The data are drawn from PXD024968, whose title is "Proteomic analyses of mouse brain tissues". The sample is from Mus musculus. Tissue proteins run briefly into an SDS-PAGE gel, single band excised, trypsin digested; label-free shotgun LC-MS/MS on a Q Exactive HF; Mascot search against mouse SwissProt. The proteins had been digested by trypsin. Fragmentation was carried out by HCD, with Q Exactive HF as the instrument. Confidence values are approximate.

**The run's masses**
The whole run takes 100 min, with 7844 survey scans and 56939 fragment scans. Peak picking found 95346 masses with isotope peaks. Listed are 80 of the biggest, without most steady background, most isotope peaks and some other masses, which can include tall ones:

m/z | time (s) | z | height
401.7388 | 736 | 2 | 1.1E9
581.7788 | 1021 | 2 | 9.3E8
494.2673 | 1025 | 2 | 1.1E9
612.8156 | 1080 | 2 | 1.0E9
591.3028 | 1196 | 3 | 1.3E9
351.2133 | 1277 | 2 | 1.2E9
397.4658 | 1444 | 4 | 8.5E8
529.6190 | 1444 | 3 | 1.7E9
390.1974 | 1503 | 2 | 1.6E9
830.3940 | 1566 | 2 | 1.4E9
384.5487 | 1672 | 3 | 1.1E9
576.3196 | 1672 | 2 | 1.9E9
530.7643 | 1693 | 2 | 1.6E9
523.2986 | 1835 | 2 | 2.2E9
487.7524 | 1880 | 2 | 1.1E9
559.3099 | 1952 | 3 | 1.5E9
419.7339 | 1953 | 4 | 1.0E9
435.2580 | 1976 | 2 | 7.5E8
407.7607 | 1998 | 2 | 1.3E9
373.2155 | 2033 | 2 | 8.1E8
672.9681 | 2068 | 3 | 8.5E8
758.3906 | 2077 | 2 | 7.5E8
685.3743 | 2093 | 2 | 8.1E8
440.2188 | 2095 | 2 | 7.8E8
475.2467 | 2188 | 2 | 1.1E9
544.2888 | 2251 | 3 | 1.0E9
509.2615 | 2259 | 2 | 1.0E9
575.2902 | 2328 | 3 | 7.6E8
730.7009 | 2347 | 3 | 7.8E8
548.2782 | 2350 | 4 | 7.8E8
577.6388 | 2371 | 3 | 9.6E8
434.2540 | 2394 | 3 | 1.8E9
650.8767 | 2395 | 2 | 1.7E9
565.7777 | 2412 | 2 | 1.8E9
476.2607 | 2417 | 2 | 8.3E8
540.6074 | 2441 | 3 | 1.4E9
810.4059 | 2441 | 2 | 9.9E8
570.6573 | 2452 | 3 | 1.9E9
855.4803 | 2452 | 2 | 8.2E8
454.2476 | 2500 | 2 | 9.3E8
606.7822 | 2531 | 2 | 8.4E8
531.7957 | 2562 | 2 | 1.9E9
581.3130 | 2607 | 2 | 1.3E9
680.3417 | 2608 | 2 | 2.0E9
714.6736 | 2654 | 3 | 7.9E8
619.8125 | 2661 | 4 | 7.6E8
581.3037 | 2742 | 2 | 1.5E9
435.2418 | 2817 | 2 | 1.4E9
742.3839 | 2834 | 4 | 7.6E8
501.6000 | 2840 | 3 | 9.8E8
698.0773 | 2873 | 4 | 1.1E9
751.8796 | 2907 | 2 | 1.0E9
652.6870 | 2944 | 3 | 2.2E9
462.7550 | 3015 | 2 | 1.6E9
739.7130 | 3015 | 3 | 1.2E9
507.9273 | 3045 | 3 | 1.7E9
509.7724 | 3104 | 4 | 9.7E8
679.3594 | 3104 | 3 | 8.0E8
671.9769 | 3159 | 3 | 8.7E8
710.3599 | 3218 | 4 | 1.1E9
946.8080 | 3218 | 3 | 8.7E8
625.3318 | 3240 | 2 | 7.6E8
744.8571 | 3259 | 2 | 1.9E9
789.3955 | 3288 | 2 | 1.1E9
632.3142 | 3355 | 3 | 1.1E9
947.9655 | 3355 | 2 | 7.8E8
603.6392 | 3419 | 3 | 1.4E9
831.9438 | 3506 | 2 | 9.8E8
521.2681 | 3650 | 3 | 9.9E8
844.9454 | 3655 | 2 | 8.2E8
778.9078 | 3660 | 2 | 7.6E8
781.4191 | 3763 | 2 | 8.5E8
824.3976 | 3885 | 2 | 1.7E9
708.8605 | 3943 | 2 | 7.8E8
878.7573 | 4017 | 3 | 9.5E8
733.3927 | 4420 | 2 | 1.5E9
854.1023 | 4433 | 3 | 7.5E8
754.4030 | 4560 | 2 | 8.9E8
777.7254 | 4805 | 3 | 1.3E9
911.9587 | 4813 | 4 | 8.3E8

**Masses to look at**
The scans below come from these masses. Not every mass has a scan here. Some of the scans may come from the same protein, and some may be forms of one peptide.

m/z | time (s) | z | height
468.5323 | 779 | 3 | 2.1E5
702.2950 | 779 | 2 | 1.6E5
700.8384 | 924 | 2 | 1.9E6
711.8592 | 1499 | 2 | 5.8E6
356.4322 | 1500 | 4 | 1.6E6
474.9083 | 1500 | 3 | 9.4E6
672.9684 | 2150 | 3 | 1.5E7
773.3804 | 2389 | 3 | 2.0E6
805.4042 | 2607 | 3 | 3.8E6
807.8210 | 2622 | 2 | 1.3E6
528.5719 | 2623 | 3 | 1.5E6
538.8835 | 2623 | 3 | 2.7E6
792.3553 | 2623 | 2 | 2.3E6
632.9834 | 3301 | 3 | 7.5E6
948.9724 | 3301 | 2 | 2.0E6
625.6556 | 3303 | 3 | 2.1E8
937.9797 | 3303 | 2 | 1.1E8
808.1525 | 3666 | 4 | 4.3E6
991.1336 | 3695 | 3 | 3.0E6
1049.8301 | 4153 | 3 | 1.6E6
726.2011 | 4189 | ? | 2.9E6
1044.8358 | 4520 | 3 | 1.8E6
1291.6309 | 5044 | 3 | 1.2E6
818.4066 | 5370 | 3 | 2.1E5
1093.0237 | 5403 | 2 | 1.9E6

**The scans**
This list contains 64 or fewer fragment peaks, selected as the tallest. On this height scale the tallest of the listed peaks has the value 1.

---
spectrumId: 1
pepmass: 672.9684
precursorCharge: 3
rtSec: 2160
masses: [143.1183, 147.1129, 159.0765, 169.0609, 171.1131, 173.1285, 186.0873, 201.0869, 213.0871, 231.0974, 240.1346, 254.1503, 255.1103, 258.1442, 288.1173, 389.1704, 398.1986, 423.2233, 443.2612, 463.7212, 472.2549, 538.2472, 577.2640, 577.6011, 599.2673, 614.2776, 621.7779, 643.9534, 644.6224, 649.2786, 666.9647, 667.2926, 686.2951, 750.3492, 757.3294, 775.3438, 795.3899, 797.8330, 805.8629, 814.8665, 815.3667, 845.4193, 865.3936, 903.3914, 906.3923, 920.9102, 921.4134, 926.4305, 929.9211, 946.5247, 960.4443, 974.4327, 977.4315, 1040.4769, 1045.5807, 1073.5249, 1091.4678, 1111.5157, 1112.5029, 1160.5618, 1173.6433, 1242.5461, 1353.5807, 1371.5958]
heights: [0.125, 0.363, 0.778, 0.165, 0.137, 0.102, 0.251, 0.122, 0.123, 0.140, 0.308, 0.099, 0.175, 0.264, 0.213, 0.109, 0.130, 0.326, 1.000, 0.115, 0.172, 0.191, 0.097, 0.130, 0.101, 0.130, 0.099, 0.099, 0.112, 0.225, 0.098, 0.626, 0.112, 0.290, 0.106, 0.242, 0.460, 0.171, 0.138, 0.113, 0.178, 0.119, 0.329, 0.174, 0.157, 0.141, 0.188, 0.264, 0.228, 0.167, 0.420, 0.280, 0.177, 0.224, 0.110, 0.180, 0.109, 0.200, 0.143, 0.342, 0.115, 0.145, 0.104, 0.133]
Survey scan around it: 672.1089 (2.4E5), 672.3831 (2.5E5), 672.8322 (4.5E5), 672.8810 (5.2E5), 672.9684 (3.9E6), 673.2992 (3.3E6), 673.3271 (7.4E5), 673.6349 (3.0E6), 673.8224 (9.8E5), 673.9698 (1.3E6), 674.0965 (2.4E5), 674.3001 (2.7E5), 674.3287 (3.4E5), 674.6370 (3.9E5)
Top candidate: SAETEKEMANMKEDFEK [99%]
Explained peaks:
m/z 159.0765: b2
m/z 667.2926: y5
m/z 795.3899: y6
m/z 147.1129: y1
m/z 865.3936: y14^2
m/z 423.2233: y3
m/z 750.3492: y12^2
m/z 258.1442: y2-H2O
m/z 926.4305: y7
m/z 186.0873: internal AN
m/z 775.3438: b7
m/z 929.9211: y15^2
m/z 649.2786: y5-H2O
m/z 1040.4769: y8
m/z 288.1173: b3
m/z 1111.5157: y9
m/z 538.2472: y4
m/z 921.4134: y15-NH3^2
m/z 815.3667: y13^2 M+1
m/z 977.4315: b9
m/z 797.8330: b14^2
m/z 906.3923: b8
m/z 1242.5461: y10
m/z 920.9102: y15-H2O^2
m/z 231.0974: internal ET
m/z 805.8629: y13-H2O^2
m/z 1371.5958: y11
m/z 398.1986: y6^2
m/z 577.6011: y14^3 M+1
m/z 213.0871: internal ET-H2O
m/z 201.0869: internal AE
m/z 463.7212: y7^2
m/z 814.8665: y13^2
m/z 686.2951: y11^2
m/z 389.1704: b4
m/z 1091.4678: b10
m/z 757.3294: b7-H2O
m/z 1353.5807: y11-H2O
m/z 621.7779: y10^2
m/z 643.9534: y16^3
m/z 666.9647: p-H2O^3
m/z 577.2640: y14^3

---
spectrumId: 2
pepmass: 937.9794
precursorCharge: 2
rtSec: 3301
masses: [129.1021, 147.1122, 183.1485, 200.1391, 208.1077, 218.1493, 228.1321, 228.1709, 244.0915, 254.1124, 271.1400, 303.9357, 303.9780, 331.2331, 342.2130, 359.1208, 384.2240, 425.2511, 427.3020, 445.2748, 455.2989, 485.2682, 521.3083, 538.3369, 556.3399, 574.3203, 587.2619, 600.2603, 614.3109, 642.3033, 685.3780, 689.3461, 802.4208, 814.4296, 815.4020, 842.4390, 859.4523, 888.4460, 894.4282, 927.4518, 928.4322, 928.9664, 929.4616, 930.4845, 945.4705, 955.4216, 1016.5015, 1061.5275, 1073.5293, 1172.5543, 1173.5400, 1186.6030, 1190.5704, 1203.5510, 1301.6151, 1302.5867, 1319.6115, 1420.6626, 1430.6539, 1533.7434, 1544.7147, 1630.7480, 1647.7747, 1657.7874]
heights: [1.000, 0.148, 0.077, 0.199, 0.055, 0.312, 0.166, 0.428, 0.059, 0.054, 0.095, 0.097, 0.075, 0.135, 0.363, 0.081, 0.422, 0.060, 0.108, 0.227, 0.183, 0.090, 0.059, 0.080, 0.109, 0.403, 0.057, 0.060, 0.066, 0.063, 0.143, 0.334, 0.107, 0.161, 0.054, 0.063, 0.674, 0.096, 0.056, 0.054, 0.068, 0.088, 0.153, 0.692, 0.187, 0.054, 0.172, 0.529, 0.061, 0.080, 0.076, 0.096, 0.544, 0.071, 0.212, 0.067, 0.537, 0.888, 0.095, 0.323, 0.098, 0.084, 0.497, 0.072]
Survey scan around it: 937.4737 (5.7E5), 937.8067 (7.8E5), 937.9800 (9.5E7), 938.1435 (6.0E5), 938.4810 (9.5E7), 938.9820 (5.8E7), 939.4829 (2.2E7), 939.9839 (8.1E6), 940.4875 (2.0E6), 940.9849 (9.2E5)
Top candidate: VKNLTEEMAGLDENIAK [99%]
Explained peaks:
m/z 129.1021: y1-H2O
m/z 1420.6626: y13
m/z 930.4845: y9
m/z 859.4523: y8
m/z 1190.5704: y11
m/z 1319.6115: y12
m/z 1061.5275: y10
m/z 1647.7747: y15
m/z 228.1709: b2
m/z 574.3203: y5
m/z 342.2130: b3
m/z 689.3461: y6
m/z 1533.7434: y14
m/z 218.1493: y2
m/z 445.2748: y4
m/z 200.1391: y2-H2O
m/z 945.4705: b8
m/z 455.2989: b4
m/z 1016.5015: b9
m/z 228.1321: internal NL
m/z 814.4296: b7
m/z 929.4616: p-NH3^2
m/z 147.1122: y1
m/z 685.3780: b6
m/z 331.2331: y3
m/z 556.3399: b5
m/z 427.3020: a4
m/z 802.4208: y7
m/z 1544.7147: b14
m/z 1186.6030: b11
m/z 888.4460: y16^2
m/z 928.9664: p-H2O^2
m/z 1630.7480: y15-NH3
m/z 359.1208: internal DEN
m/z 1172.5543: y11-H2O
m/z 538.3369: b5-H2O
m/z 1173.5400: y11-NH3
m/z 1657.7874: b15
m/z 928.4322: b8-NH3
m/z 1302.5867: y12-NH3
m/z 1073.5293: b10
m/z 244.0915: internal EN
m/z 927.4518: b8-H2O
m/z 815.4020: y15-H2O^2

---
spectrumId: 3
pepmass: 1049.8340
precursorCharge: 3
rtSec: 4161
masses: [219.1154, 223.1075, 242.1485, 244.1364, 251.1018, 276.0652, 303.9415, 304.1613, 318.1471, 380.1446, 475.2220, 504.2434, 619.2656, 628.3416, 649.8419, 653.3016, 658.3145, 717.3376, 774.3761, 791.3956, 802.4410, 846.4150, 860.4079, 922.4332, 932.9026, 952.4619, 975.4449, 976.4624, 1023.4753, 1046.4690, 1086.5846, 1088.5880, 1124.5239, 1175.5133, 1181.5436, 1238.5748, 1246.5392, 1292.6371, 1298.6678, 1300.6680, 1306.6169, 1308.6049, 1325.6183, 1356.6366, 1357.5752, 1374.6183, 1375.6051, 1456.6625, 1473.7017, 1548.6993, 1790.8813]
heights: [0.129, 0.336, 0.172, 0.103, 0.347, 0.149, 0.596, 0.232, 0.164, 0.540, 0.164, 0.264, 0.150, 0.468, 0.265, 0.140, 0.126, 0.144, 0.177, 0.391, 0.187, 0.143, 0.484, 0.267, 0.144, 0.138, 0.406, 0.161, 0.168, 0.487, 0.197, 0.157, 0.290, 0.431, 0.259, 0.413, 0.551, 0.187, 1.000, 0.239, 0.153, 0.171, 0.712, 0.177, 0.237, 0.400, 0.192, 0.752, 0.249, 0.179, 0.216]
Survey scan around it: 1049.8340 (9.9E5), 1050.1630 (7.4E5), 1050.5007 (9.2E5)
Top candidate: M[Oxidation]VALM[Oxidation]QEKNDLQLQVQAEADGLADAEER [90%]
Explained peaks:
m/z 1456.6625: y14-NH3
m/z 1246.5392: y12
m/z 1046.4690: y10
m/z 860.4079: y8
m/z 1175.5133: y11
m/z 975.4449: y9
m/z 1374.6183: y13
m/z 504.2434: y4
m/z 1357.5752: y13-NH3
m/z 304.1613: y2
m/z 242.1485: internal GLA
m/z 318.1471: b3
m/z 619.2656: y5
m/z 717.3376: b12^2
m/z 653.3016: b11^2
m/z 219.1154: a2

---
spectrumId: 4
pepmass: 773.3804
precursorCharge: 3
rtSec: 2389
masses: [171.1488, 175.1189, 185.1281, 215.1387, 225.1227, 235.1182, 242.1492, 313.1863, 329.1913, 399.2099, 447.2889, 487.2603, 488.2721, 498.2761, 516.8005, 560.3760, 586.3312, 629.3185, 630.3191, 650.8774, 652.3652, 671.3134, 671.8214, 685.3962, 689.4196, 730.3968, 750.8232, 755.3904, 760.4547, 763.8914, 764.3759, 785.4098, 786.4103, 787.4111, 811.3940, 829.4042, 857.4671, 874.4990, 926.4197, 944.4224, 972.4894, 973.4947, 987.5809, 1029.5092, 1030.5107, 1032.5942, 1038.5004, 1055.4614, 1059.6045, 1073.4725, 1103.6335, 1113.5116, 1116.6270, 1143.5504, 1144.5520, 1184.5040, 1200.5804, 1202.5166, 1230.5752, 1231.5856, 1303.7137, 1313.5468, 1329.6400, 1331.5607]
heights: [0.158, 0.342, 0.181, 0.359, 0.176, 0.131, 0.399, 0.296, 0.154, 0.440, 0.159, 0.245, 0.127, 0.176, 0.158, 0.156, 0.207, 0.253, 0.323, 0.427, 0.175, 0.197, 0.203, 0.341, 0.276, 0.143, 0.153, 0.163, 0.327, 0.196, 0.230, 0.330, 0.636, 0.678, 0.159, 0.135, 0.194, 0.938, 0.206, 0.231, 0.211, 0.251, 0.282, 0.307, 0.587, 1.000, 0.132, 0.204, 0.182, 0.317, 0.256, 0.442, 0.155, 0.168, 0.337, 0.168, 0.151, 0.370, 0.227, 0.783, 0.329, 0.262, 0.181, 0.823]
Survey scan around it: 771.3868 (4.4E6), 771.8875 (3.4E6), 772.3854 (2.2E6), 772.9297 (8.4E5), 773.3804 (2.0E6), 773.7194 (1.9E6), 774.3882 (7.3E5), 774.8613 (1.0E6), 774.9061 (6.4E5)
Top candidate: ELTERAEDEEEINAELTAKK [99%]
Explained peaks:
m/z 874.4990: y8
m/z 1331.5607: b11
m/z 1202.5166: b10
m/z 215.1387: a2
m/z 760.4547: y7
m/z 1073.4725: b9
m/z 1029.5092: y18-H2O^2
m/z 987.5809: y9
m/z 689.4196: y6
m/z 1313.5468: b11-H2O
m/z 629.3185: b5
m/z 944.4224: b8
m/z 926.4197: b8-H2O
m/z 1055.4614: b9-H2O
m/z 857.4671: y8-NH3
m/z 225.1227: b2-H2O
m/z 1184.5040: b10-H2O
m/z 811.3940: b7-H2O
m/z 447.2889: y4
m/z 560.3760: y5
m/z 1116.6270: y10
m/z 829.4042: b7
m/z 1038.5004: y18^2

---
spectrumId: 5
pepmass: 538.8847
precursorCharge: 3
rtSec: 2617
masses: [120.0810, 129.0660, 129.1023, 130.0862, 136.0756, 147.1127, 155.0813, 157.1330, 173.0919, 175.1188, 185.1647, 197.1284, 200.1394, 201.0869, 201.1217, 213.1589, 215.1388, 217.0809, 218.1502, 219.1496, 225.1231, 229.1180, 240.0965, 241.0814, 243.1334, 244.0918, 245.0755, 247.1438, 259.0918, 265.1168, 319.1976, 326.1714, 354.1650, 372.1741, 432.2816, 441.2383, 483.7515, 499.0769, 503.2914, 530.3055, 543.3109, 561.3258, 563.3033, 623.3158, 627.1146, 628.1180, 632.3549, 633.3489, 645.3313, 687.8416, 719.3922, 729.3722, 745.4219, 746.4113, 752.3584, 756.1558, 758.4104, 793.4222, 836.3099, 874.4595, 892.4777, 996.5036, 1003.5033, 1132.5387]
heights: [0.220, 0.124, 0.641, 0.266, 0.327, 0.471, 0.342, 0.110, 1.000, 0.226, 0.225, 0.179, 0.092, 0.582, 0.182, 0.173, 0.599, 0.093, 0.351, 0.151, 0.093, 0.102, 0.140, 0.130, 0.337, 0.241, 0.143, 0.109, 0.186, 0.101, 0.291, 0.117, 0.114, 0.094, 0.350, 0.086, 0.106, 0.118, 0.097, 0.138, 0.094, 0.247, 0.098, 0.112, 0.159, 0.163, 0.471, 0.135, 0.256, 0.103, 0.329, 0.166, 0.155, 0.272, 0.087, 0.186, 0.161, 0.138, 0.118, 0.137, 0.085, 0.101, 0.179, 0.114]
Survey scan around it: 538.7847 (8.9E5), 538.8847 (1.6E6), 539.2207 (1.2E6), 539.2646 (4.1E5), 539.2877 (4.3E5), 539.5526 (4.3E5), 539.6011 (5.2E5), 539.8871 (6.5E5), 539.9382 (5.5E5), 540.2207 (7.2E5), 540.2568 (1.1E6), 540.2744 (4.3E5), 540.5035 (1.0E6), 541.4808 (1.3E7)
Top candidate: AEDEEEINAELTAK, carrying an iron(III) ion in place of three protons (+52.911 Da) at an undetermined site [90%]
Explained peaks:
m/z 173.0919: a2
m/z 129.1023: y1-H2O
m/z 201.0869: b2
m/z 632.3549: y6
m/z 147.1127: y1
m/z 218.1502: y2
m/z 432.2816: y4
m/z 319.1976: y3
m/z 746.4113: y7
m/z 130.0862: y1-NH3
m/z 561.3258: y5
m/z 756.1558: b6
m/z 201.1217: y2-NH3
m/z 729.3722: y7-NH3
m/z 627.1146: b5
m/z 354.1650: internal EEI-H2O
m/z 543.3109: y5-H2O
m/z 372.1741: internal EEI
m/z 200.1394: y2-H2O

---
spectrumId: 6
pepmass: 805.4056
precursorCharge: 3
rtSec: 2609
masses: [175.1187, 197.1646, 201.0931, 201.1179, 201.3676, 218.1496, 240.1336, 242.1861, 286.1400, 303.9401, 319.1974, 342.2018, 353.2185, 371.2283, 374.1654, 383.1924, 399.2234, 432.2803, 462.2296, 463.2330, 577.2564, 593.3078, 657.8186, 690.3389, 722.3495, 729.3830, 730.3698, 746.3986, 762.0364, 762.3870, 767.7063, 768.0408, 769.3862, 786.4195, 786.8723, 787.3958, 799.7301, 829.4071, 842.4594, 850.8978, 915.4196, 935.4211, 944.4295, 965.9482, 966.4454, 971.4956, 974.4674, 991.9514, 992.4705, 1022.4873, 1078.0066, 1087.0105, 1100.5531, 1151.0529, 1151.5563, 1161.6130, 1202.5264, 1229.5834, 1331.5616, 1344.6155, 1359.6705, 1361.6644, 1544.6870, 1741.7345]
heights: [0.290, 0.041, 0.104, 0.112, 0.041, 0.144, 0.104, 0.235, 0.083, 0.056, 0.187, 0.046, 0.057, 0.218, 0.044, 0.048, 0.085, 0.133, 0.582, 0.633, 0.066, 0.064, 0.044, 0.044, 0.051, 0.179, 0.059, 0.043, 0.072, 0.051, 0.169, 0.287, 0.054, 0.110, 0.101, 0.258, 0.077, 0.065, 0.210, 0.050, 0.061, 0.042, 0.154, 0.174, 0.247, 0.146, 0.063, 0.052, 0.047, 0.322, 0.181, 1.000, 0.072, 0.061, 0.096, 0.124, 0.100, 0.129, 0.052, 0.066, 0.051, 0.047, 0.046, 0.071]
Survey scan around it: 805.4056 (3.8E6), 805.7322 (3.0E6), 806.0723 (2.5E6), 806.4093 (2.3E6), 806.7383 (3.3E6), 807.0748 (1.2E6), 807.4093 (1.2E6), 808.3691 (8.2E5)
Compared with scan 5, this peptide measures about 799.56 Da heavier. Recurring here: scan 5's y2, y3 and y4.
Top candidate: IKELTERAEDEEEIN[Ammonia-loss]AELTAK [70%]
Explained peaks:
m/z 1087.0105: y19^2
m/z 1022.4873: y18^2
m/z 768.0408: y20^3 M+1
m/z 966.4454: y17^2 M+1
m/z 242.1861: b2
m/z 371.2283: b3
m/z 842.4594: y8
m/z 319.1974: y3
m/z 1078.0066: y19-H2O^2
m/z 729.3830: y7
m/z 965.9482: y17^2
m/z 767.7063: y20^3
m/z 971.4956: y9
m/z 218.1496: y2
m/z 432.2803: y4
m/z 1229.5834: y11
m/z 786.8723: b13^2
m/z 1151.5563: y20^2 M+1
m/z 799.7301: p-NH3^3
m/z 1100.5531: y10
m/z 1344.6155: y12
m/z 593.3078: b10^2
m/z 1151.0529: y20^2
m/z 915.4196: y16^2
m/z 353.2185: b3-H2O
m/z 991.9514: b17^2
m/z 722.3495: b12^2
m/z 850.8978: y15^2
m/z 1544.6870: y14

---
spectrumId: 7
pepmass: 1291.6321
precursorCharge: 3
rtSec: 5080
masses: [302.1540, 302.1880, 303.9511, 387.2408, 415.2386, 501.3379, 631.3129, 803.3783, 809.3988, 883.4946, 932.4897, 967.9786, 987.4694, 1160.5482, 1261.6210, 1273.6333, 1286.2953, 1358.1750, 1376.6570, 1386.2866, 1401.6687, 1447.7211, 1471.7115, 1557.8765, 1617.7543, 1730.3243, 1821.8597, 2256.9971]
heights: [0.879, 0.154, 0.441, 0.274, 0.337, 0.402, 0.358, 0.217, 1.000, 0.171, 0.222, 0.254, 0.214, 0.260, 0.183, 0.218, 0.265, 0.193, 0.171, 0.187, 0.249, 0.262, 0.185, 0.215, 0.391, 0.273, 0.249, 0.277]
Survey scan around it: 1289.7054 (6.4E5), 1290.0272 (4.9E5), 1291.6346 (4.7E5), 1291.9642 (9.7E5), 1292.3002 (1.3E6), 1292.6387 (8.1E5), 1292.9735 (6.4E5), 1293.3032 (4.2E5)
Top candidate: MVALMQEKNDLQLQVQAEADGLADAEERC[Carbamidomethyl]DQLIK [90%]
Explained peaks:
m/z 809.3988: y14^2
m/z 302.1540: b3
m/z 501.3379: y4
m/z 631.3129: y10^2
m/z 415.2386: b4
m/z 387.2408: a4
m/z 1160.5482: b10
m/z 1821.8597: y32^2
m/z 1401.6687: b12
m/z 932.4897: y7
m/z 1273.6333: b11
m/z 803.3783: b7
m/z 1471.7115: y26^2
m/z 1261.6210: y10
m/z 1376.6570: y11

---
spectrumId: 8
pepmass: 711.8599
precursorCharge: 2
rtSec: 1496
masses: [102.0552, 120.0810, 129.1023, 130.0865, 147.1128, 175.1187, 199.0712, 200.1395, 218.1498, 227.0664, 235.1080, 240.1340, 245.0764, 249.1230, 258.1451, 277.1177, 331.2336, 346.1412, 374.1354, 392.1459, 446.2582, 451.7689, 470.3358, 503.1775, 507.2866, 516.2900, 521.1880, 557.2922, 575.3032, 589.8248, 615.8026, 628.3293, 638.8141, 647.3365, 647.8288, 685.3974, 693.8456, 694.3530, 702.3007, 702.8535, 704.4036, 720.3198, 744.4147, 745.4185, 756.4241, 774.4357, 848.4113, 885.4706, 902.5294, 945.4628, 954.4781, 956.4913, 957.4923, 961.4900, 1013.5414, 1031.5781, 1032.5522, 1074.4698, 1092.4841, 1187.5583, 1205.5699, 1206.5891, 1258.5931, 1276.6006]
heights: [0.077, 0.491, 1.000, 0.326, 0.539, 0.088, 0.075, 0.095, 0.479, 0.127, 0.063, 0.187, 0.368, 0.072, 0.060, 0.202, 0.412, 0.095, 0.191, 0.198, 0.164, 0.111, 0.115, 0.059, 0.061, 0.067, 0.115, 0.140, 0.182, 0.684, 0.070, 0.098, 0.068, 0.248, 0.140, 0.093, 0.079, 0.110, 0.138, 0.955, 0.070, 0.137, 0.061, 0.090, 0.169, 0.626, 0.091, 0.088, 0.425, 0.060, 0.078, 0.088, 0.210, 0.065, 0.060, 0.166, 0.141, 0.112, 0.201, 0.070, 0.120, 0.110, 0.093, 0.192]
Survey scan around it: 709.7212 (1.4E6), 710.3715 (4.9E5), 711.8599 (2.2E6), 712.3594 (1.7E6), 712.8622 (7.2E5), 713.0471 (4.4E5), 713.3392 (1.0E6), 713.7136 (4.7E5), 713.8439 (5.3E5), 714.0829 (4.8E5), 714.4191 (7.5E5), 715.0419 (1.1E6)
Top candidate: EDFEKAKEDLAK [99%]
Explained peaks:
m/z 129.1023: y1-H2O
m/z 702.8535: p-H2O^2
m/z 589.8248: y10^2
m/z 774.4357: y7
m/z 147.1128: y1
m/z 120.0810: immonium F
m/z 218.1498: y2
m/z 902.5294: y8
m/z 331.2336: y3
m/z 245.0764: b2
m/z 130.0865: y1-NH3
m/z 647.3365: y11^2
m/z 277.1177: internal FE
m/z 1092.4841: b9
m/z 392.1459: b3
m/z 1276.6006: b11
m/z 374.1354: b3-H2O
m/z 240.1340: internal EK-H2O
m/z 575.3032: y5
m/z 756.4241: y7-H2O
m/z 1031.5781: y9
m/z 446.2582: y4
m/z 557.2922: y5-H2O
m/z 720.3198: b6
m/z 227.0664: b2-H2O
m/z 1205.5699: b10
m/z 521.1880: b4
m/z 1074.4698: b9-H2O
m/z 451.7689: y8^2
m/z 200.1395: y2-H2O
m/z 1258.5931: b11-H2O
m/z 848.4113: b7
m/z 102.0552: a1
m/z 249.1230: internal FE-CO
m/z 1187.5583: b10-H2O
m/z 516.2900: y9^2
m/z 507.2866: y9-H2O^2
m/z 258.1451: internal EK
m/z 503.1775: b4-H2O

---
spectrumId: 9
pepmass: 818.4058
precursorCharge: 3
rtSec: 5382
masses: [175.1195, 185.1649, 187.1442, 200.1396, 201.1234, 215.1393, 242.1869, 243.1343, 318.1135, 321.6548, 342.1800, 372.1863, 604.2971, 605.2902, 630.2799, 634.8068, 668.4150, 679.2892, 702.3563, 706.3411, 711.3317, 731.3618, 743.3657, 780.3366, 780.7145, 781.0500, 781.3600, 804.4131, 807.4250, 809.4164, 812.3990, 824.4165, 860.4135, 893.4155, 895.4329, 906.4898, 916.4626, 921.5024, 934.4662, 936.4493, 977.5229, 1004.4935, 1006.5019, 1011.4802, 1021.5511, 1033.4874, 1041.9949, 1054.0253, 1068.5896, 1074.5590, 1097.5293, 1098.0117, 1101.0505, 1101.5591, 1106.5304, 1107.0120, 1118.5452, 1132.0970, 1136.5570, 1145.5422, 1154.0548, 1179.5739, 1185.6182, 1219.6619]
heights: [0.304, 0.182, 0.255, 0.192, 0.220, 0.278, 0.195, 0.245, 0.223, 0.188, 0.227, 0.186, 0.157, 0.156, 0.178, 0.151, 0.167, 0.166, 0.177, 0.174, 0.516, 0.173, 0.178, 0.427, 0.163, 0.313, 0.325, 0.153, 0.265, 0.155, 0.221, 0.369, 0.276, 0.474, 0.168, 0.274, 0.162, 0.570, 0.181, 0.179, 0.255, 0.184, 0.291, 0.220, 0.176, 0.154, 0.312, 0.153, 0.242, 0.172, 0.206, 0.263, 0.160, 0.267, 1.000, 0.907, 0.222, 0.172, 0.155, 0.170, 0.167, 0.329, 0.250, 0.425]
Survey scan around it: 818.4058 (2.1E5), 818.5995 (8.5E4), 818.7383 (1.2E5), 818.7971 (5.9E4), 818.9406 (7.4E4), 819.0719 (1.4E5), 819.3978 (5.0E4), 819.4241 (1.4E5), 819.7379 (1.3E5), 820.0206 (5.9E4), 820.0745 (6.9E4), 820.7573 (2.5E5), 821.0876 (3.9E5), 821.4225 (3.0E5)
Top candidate: none found

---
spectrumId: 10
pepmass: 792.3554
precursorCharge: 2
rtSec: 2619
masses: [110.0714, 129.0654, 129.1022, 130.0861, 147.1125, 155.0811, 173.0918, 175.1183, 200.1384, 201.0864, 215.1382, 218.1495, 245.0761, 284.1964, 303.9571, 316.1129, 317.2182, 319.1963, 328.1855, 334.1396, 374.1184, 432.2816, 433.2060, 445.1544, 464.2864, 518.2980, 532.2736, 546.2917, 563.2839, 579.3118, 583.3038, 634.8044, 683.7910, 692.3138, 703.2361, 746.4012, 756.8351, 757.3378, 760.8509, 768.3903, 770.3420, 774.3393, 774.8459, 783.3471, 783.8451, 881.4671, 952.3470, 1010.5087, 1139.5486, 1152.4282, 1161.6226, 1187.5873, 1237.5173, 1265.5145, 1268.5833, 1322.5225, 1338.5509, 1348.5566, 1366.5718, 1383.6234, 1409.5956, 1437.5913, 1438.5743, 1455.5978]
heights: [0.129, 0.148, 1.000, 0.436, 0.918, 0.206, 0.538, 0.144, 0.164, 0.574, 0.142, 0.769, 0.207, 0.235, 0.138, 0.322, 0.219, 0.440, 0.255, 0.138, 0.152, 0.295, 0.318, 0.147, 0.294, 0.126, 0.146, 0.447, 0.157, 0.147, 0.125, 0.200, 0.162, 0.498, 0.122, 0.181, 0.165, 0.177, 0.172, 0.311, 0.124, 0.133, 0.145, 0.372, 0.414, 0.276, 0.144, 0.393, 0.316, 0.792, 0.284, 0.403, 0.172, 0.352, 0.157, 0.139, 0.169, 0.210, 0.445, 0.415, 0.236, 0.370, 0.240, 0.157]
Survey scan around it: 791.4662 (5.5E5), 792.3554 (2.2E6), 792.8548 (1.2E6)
Compared with scan 5, the neutral mass is about 30.94 Da lighter. The peaks in common include scan 5's b2, y1, y2, y3 and y4.
Top candidate: AEDEEEINAELTAK with a sodium ion in place of a proton (+21.982 Da); the site is not settled [90%]
Explained peaks:
m/z 129.1022: y1-H2O
m/z 147.1125: y1
m/z 1152.4282: b10
m/z 218.1495: y2
m/z 201.0864: b2
m/z 173.0918: a2
m/z 692.3138: y12^2
m/z 319.1963: y3
m/z 130.0861: y1-NH3
m/z 1383.6234: y12
m/z 783.8451: p-NH3^2
m/z 1010.5087: y9
m/z 783.3471: p-H2O^2
m/z 1437.5913: b13
m/z 1265.5145: b11
m/z 316.1129: b3
m/z 1139.5486: y10
m/z 768.3903: y7
m/z 432.2816: y4
m/z 881.4671: y8
m/z 1409.5956: a13
m/z 1348.5566: b12-H2O
m/z 245.0761: internal ED
m/z 634.8044: y11^2
m/z 757.3378: y13^2 M+1
m/z 1237.5173: a11
m/z 756.8351: y13^2
m/z 200.1384: y2-H2O
m/z 1268.5833: y11
m/z 374.1184: internal EDE
m/z 445.1544: b4
m/z 215.1382: internal LT
m/z 583.3038: y5
m/z 703.2361: b6

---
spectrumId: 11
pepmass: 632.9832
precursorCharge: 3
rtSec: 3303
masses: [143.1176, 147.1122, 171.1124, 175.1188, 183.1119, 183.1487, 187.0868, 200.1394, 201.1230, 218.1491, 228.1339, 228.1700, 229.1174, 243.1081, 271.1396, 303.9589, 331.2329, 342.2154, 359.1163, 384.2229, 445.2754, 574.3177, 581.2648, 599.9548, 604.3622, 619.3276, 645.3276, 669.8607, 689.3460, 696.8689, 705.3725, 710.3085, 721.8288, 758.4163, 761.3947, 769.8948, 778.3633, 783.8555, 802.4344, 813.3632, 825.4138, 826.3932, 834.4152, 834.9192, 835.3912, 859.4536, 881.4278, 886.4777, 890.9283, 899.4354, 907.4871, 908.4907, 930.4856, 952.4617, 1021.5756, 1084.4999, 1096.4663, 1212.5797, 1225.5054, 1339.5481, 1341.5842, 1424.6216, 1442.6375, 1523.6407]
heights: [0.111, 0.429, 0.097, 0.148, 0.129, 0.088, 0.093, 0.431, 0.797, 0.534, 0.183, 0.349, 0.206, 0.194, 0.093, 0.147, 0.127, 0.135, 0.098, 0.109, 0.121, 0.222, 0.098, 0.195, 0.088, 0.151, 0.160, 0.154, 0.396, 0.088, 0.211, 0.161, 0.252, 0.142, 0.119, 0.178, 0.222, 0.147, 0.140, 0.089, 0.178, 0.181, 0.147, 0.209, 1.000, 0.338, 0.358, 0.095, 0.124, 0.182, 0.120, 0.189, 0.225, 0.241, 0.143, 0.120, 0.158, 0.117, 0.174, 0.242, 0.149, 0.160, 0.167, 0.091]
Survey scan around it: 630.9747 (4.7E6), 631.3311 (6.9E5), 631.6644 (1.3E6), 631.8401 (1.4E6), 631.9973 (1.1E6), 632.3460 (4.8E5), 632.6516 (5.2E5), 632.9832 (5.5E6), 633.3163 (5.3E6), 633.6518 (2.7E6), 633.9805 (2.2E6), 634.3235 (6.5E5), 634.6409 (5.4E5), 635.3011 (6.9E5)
Compared with scan 2, this peptide measures about 21.98 Da heavier. The peaks in common include that scan's y2, y3, y4, y5, y6, y7, y8 and y9. Moved by the same mass, divided by the ion's charge: that scan's y12 to 1341.5842, y13 to 1442.6375, y16^2 to 899.4354.
Top candidate: VKNLTEEMAGLDENIAK with a sodium ion in place of a proton (+21.982 Da); the site is not settled [90%]
Explained peaks:
m/z 835.3912: y15^2
m/z 201.1230: y2-NH3
m/z 218.1491: y2
m/z 200.1394: y2-H2O
m/z 147.1122: y1
m/z 689.3460: y6
m/z 228.1700: b2
m/z 859.4536: y8
m/z 721.8288: y13^2
m/z 930.4856: y9
m/z 778.3633: y14^2
m/z 574.3177: y5
m/z 229.1174: internal LD
m/z 599.9548: y16^3
m/z 228.1339: internal NL
m/z 899.4354: y16^2
m/z 1442.6375: y13
m/z 1424.6216: y13-H2O
m/z 1341.5842: y12
m/z 783.8555: b14^2
m/z 802.4344: y7
m/z 342.2154: b3
m/z 331.2329: y3
m/z 890.9283: y16-NH3^2
m/z 445.2754: y4
m/z 143.1176: internal GL-CO
m/z 359.1163: internal DEN
m/z 171.1124: internal GL

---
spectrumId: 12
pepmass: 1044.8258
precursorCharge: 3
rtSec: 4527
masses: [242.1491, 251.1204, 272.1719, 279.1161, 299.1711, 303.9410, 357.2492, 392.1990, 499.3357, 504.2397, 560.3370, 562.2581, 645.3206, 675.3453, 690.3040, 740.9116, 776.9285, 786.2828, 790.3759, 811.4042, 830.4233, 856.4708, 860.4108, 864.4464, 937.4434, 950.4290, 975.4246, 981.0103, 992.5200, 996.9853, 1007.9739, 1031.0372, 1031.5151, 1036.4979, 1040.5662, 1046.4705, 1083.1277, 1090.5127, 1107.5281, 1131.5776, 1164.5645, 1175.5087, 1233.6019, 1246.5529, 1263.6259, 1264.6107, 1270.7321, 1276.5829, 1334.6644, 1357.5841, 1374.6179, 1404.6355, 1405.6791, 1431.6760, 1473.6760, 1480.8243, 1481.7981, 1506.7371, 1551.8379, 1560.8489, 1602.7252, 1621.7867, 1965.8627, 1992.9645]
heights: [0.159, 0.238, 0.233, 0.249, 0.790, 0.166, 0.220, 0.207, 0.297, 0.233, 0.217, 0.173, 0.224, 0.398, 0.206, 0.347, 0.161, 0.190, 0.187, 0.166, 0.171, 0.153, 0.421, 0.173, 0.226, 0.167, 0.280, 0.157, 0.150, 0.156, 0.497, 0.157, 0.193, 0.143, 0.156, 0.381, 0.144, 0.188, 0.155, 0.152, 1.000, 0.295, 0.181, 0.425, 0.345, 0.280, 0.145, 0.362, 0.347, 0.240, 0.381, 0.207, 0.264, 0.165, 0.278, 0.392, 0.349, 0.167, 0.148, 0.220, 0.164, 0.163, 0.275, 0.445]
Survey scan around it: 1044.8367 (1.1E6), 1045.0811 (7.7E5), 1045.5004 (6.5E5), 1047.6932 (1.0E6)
Top candidate: MVALM[Oxidation]QEKNDLQ[Deamidated]LQVQAEADGLADAEER [40%]; else M[Oxidation]VALMQEKNDLQLQ[Deamidated]VQAEADGLADAEER [35%]; else M[Oxidation]VALMQEKNDLQ[Deamidated]LQVQAEADGLADAEER [5%]
Too few site-determining ions to place the modification firmly.
Explained peaks (first sequence):
m/z 299.1711: internal VQA
m/z 1246.5529: y12
m/z 860.4108: y8
m/z 1374.6179: y13
m/z 1046.4705: y10
m/z 1175.5087: y11
m/z 975.4246: y9
m/z 1473.6760: y14
m/z 1357.5841: y13-NH3
m/z 504.2397: y4
m/z 645.3206: b11^2
m/z 690.3040: y6
m/z 830.4233: b14^2
m/z 242.1491: internal GLA
m/z 1036.4979: y19^2

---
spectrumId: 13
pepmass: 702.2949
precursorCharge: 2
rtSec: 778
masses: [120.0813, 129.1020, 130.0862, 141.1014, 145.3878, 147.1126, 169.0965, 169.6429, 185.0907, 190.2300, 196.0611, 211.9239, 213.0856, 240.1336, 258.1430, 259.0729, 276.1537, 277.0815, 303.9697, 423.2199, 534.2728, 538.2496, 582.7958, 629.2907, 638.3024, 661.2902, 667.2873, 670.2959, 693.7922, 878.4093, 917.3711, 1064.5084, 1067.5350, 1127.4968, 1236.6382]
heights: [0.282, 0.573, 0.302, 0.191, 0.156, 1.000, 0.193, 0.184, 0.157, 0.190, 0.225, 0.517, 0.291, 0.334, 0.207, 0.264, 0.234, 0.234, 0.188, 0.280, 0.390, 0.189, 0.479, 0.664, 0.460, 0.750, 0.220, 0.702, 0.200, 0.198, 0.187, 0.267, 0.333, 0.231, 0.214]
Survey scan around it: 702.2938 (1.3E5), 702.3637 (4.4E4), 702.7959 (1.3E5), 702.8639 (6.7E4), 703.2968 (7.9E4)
Against scan 1, the neutral mass is about 613.31 Da lighter. Recurring here: scan 1's y1, y3, y4 and y5.
Top candidate: EM[Oxidation]ANM[Oxidation]KEDFEK [99%]
Explained peaks:
m/z 147.1126: y1
m/z 670.2959: p-CH4SO^2
m/z 129.1020: y1-H2O
m/z 130.0862: y1-NH3
m/z 213.0856: b2-CH4SO
m/z 120.0813: immonium F
m/z 423.2199: y3
m/z 259.0729: b2-H2O
m/z 277.0815: b2
m/z 276.1537: y2
m/z 1127.4968: y9
m/z 667.2873: y5
m/z 258.1430: y2-H2O
m/z 538.2496: y4

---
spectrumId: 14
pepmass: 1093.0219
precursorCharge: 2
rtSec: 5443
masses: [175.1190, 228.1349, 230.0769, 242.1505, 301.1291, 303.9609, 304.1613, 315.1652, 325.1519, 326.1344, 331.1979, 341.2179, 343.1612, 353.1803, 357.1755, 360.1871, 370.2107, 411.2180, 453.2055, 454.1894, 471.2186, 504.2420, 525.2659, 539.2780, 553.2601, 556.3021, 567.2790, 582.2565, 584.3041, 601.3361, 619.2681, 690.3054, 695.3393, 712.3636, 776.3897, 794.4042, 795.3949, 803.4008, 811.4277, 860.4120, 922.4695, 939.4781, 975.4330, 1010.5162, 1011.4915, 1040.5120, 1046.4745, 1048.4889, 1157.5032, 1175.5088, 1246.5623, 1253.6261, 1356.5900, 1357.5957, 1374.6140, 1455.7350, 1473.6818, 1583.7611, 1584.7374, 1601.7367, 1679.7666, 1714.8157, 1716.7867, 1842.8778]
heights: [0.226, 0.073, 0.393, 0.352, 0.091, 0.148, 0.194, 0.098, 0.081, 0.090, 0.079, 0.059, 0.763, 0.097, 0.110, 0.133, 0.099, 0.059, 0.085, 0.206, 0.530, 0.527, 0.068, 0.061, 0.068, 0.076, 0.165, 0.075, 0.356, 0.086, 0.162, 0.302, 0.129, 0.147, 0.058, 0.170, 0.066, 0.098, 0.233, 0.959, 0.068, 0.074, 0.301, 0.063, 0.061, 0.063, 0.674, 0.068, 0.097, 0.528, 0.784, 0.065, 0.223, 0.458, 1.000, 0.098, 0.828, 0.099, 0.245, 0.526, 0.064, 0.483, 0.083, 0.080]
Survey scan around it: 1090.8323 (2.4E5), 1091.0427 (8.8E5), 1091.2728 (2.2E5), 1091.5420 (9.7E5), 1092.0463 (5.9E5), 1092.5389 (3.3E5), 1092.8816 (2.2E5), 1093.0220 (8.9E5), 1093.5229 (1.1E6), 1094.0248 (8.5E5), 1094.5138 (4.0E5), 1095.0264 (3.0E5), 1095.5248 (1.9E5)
Relative to scan 3, this peptide measures about 962.45 Da lighter. Recurring here: that scan's y4, y5, y8, y9, y10, y11, y12 and y13.
Top candidate: NDLQLQVQAEADGLADAEER [99%]
Explained peaks:
m/z 1374.6140: y13
m/z 860.4120: y8
m/z 1473.6818: y14
m/z 1246.5623: y12
m/z 343.1612: b3
m/z 1046.4745: y10
m/z 471.2186: b4
m/z 1175.5088: y11
m/z 504.2420: y4
m/z 1601.7367: y15
m/z 1714.8157: y16
m/z 1357.5957: y13-NH3
m/z 230.0769: b2
m/z 584.3041: b5
m/z 242.1505: internal LQ
m/z 690.3054: y6
m/z 975.4330: y9
m/z 811.4277: b7
m/z 175.1190: y1
m/z 1356.5900: y13-H2O
m/z 454.1894: b4-NH3
m/z 304.1613: y2
m/z 794.4042: b7-NH3
m/z 567.2790: b5-NH3
m/z 619.2681: y5
m/z 712.3636: b6
m/z 695.3393: b6-NH3
m/z 357.1755: internal DLQ
m/z 370.2107: internal QLQ
m/z 315.1652: a3
m/z 1157.5032: y11-H2O
m/z 326.1344: b3-NH3
m/z 453.2055: b4-H2O
m/z 325.1519: b3-H2O
m/z 1842.8778: y17
m/z 939.4781: b8
m/z 228.1349: internal QV
m/z 922.4695: b8-NH3
m/z 1010.5162: b9
m/z 341.2179: internal LQV

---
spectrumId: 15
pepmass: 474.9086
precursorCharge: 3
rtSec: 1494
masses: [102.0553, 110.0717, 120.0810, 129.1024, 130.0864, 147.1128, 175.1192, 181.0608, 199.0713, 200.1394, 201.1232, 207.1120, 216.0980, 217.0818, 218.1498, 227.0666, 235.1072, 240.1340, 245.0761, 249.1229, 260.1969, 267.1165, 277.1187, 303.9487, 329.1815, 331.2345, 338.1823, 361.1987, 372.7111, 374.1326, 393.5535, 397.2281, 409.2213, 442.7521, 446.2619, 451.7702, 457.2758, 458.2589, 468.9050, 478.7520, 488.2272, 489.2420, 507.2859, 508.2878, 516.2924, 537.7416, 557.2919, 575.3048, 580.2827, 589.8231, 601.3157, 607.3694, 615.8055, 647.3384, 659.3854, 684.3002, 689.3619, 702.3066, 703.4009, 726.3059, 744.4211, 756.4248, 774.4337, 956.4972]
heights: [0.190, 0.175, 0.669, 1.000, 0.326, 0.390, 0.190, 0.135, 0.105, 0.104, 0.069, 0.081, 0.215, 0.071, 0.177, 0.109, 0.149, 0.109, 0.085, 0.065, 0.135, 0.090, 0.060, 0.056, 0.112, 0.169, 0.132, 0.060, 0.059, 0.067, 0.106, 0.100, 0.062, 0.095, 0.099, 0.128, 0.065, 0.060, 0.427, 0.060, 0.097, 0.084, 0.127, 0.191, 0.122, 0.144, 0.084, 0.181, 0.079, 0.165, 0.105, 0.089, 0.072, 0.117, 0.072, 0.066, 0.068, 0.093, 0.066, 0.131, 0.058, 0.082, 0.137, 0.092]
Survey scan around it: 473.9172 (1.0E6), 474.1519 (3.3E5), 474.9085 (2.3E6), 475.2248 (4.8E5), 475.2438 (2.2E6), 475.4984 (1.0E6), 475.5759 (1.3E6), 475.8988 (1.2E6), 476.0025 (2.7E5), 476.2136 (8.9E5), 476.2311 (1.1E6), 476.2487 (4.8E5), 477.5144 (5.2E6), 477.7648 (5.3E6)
Same neutral mass as scan 8, at another charge and at about the same time. Recurring here: scan 8's y3, y4, y5, y7, y8^2, y9^2, y10^2 and y11^2.
Top candidate: EDFEKAKEDLAK [99%]
Explained peaks:
m/z 129.1024: y1-H2O
m/z 120.0810: immonium F
m/z 468.9050: p-H2O^3
m/z 147.1128: y1
m/z 130.0864: y1-NH3
m/z 102.0553: a1
m/z 575.3048: y5
m/z 218.1498: y2
m/z 331.2345: y3
m/z 589.8231: y10^2
m/z 537.7416: b9-H2O^2
m/z 774.4337: y7
m/z 451.7702: y8^2
m/z 507.2859: y9-H2O^2
m/z 516.2924: y9^2
m/z 647.3384: y11^2
m/z 329.1815: internal EKA
m/z 227.0666: b2-H2O
m/z 393.5535: y10^3
m/z 200.1394: y2-H2O
m/z 446.2619: y4
m/z 702.3066: b6-H2O
m/z 245.0761: b2
m/z 557.2919: y5-H2O
m/z 756.4248: y7-H2O
m/z 217.0818: a2
m/z 201.1232: y2-NH3
m/z 374.1326: b3-H2O
m/z 703.4009: y6
m/z 457.2758: internal EKAK
m/z 249.1229: internal FE-CO
m/z 277.1187: internal FE

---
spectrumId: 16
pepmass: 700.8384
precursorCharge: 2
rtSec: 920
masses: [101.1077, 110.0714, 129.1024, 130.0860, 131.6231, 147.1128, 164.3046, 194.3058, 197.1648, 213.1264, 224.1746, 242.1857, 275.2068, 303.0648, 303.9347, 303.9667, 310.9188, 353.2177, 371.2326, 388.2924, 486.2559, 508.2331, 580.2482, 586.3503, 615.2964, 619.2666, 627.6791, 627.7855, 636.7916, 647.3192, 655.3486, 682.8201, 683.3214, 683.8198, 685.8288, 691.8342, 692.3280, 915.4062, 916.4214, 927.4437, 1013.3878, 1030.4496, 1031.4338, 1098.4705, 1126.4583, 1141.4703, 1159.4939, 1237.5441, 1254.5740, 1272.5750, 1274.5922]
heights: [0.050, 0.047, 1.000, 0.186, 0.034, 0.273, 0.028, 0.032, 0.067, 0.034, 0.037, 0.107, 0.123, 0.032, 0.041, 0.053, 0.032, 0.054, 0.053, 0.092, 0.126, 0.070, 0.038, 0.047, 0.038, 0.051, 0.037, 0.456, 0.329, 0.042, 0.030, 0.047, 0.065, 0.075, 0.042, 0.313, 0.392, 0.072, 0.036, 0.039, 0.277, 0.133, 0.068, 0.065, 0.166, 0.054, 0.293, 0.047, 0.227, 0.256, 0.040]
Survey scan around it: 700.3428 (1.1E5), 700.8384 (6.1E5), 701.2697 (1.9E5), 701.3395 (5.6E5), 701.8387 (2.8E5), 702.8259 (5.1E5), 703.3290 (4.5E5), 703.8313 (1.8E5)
Top candidate: KLEDEC[Carbamidomethyl]SELKK plus a sodium ion in place of a proton (+21.982 Da), site not determined [90%]
Explained peaks:
m/z 129.1024: y1-H2O
m/z 627.7855: b10^2
m/z 692.3280: p-NH3^2
m/z 636.7916: y10^2
m/z 691.8342: p-H2O^2
m/z 1159.4939: y9
m/z 1013.3878: b8
m/z 147.1128: y1
m/z 1272.5750: y10
m/z 1254.5740: b10
m/z 130.0860: y1-NH3
m/z 1126.4583: b9
m/z 1030.4496: y8
m/z 486.2559: b4
m/z 275.2068: y2
m/z 242.1857: b2
m/z 388.2924: y3
m/z 1098.4705: a9
m/z 1141.4703: y9-H2O
m/z 353.2177: b3-H2O
m/z 371.2326: b3
m/z 619.2666: b10-NH3^2
m/z 101.1077: a1
m/z 1237.5441: b10-NH3
m/z 615.2964: b5
m/z 580.2482: y9^2
m/z 224.1746: b2-H2O

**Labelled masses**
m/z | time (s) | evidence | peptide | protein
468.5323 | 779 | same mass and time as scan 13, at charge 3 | EM[Oxidation]ANM[Oxidation]KEDFEK | Myh4
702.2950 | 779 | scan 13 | EM[Oxidation]ANM[Oxidation]KEDFEK | Myh4
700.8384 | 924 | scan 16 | KLEDEC[Carbamidomethyl]SELKK plus a sodium ion in place of a proton (+21.982 Da), site not determined | Myh4 (or a close relative)
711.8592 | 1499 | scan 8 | EDFEKAKEDLAK | Myh4
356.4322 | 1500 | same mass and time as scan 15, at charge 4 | EDFEKAKEDLAK | Myh4
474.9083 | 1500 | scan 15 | EDFEKAKEDLAK | Myh4
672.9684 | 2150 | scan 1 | SAETEKEMANMKEDFEK | Myh4
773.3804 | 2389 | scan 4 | ELTERAEDEEEINAELTAKK | Myh4
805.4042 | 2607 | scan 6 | IKELTERAEDEEEIN[Ammonia-loss]AELTAK (uncertain) | Myh4, if the peptide is right
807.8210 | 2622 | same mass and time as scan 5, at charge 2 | AEDEEEINAELTAK and an iron(III) ion in place of three protons (+52.911 Da), position not fixed by the fragments | Myh4 (or a close relative)
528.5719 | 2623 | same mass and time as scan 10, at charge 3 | AEDEEEINAELTAK, carrying a sodium ion in place of a proton (+21.982 Da) at an undetermined site | Myh4 (or a close relative)
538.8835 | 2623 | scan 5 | AEDEEEINAELTAK and an iron(III) ion in place of three protons (+52.911 Da), position not fixed by the fragments | Myh4 (or a close relative)
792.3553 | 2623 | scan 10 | AEDEEEINAELTAK plus a sodium ion in place of a proton (+21.982 Da), site not determined | Myh4 (or a close relative)
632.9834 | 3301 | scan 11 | VKNLTEEMAGLDENIAK + a sodium ion in place of a proton (+21.982 Da) (site open) | Myh4 (or a close relative)
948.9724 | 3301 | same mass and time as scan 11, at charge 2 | VKNLTEEMAGLDENIAK plus a sodium ion in place of a proton (+21.982 Da), site not determined | Myh4 (or a close relative)
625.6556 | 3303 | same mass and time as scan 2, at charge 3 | VKNLTEEMAGLDENIAK | Myh4 (or a close relative)
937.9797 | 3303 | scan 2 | VKNLTEEMAGLDENIAK | Myh4 (or a close relative)
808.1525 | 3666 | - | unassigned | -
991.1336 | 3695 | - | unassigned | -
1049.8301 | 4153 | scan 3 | M[Oxidation]VALM[Oxidation]QEKNDLQLQVQAEADGLADAEER | Myh4
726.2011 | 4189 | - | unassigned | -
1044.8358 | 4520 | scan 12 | MVALM[Oxidation]QEKNDLQ[Deamidated]LQVQAEADGLADAEER (only a guess) | Myh4, if the peptide is right
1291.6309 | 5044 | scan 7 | MVALMQEKNDLQLQVQAEADGLADAEERC[Carbamidomethyl]DQLIK | Myh4
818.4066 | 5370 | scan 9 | unassigned | -
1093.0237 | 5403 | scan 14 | NDLQLQVQAEADGLADAEER | Myh4

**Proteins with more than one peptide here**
- Scans 1, 2, 3, 4, 5, 7, 8, 10, 11, 13, 14, 15 and 16: 10 peptides of Myosin-4 (Myh4, Q5SX39). These scans cover residues 846-869, 881-914, 925-944, 946-956 and 979-995 of its 1939 residues. 3 of the peptides could also come from a close relative. Scans 6 and 12 may belong here too.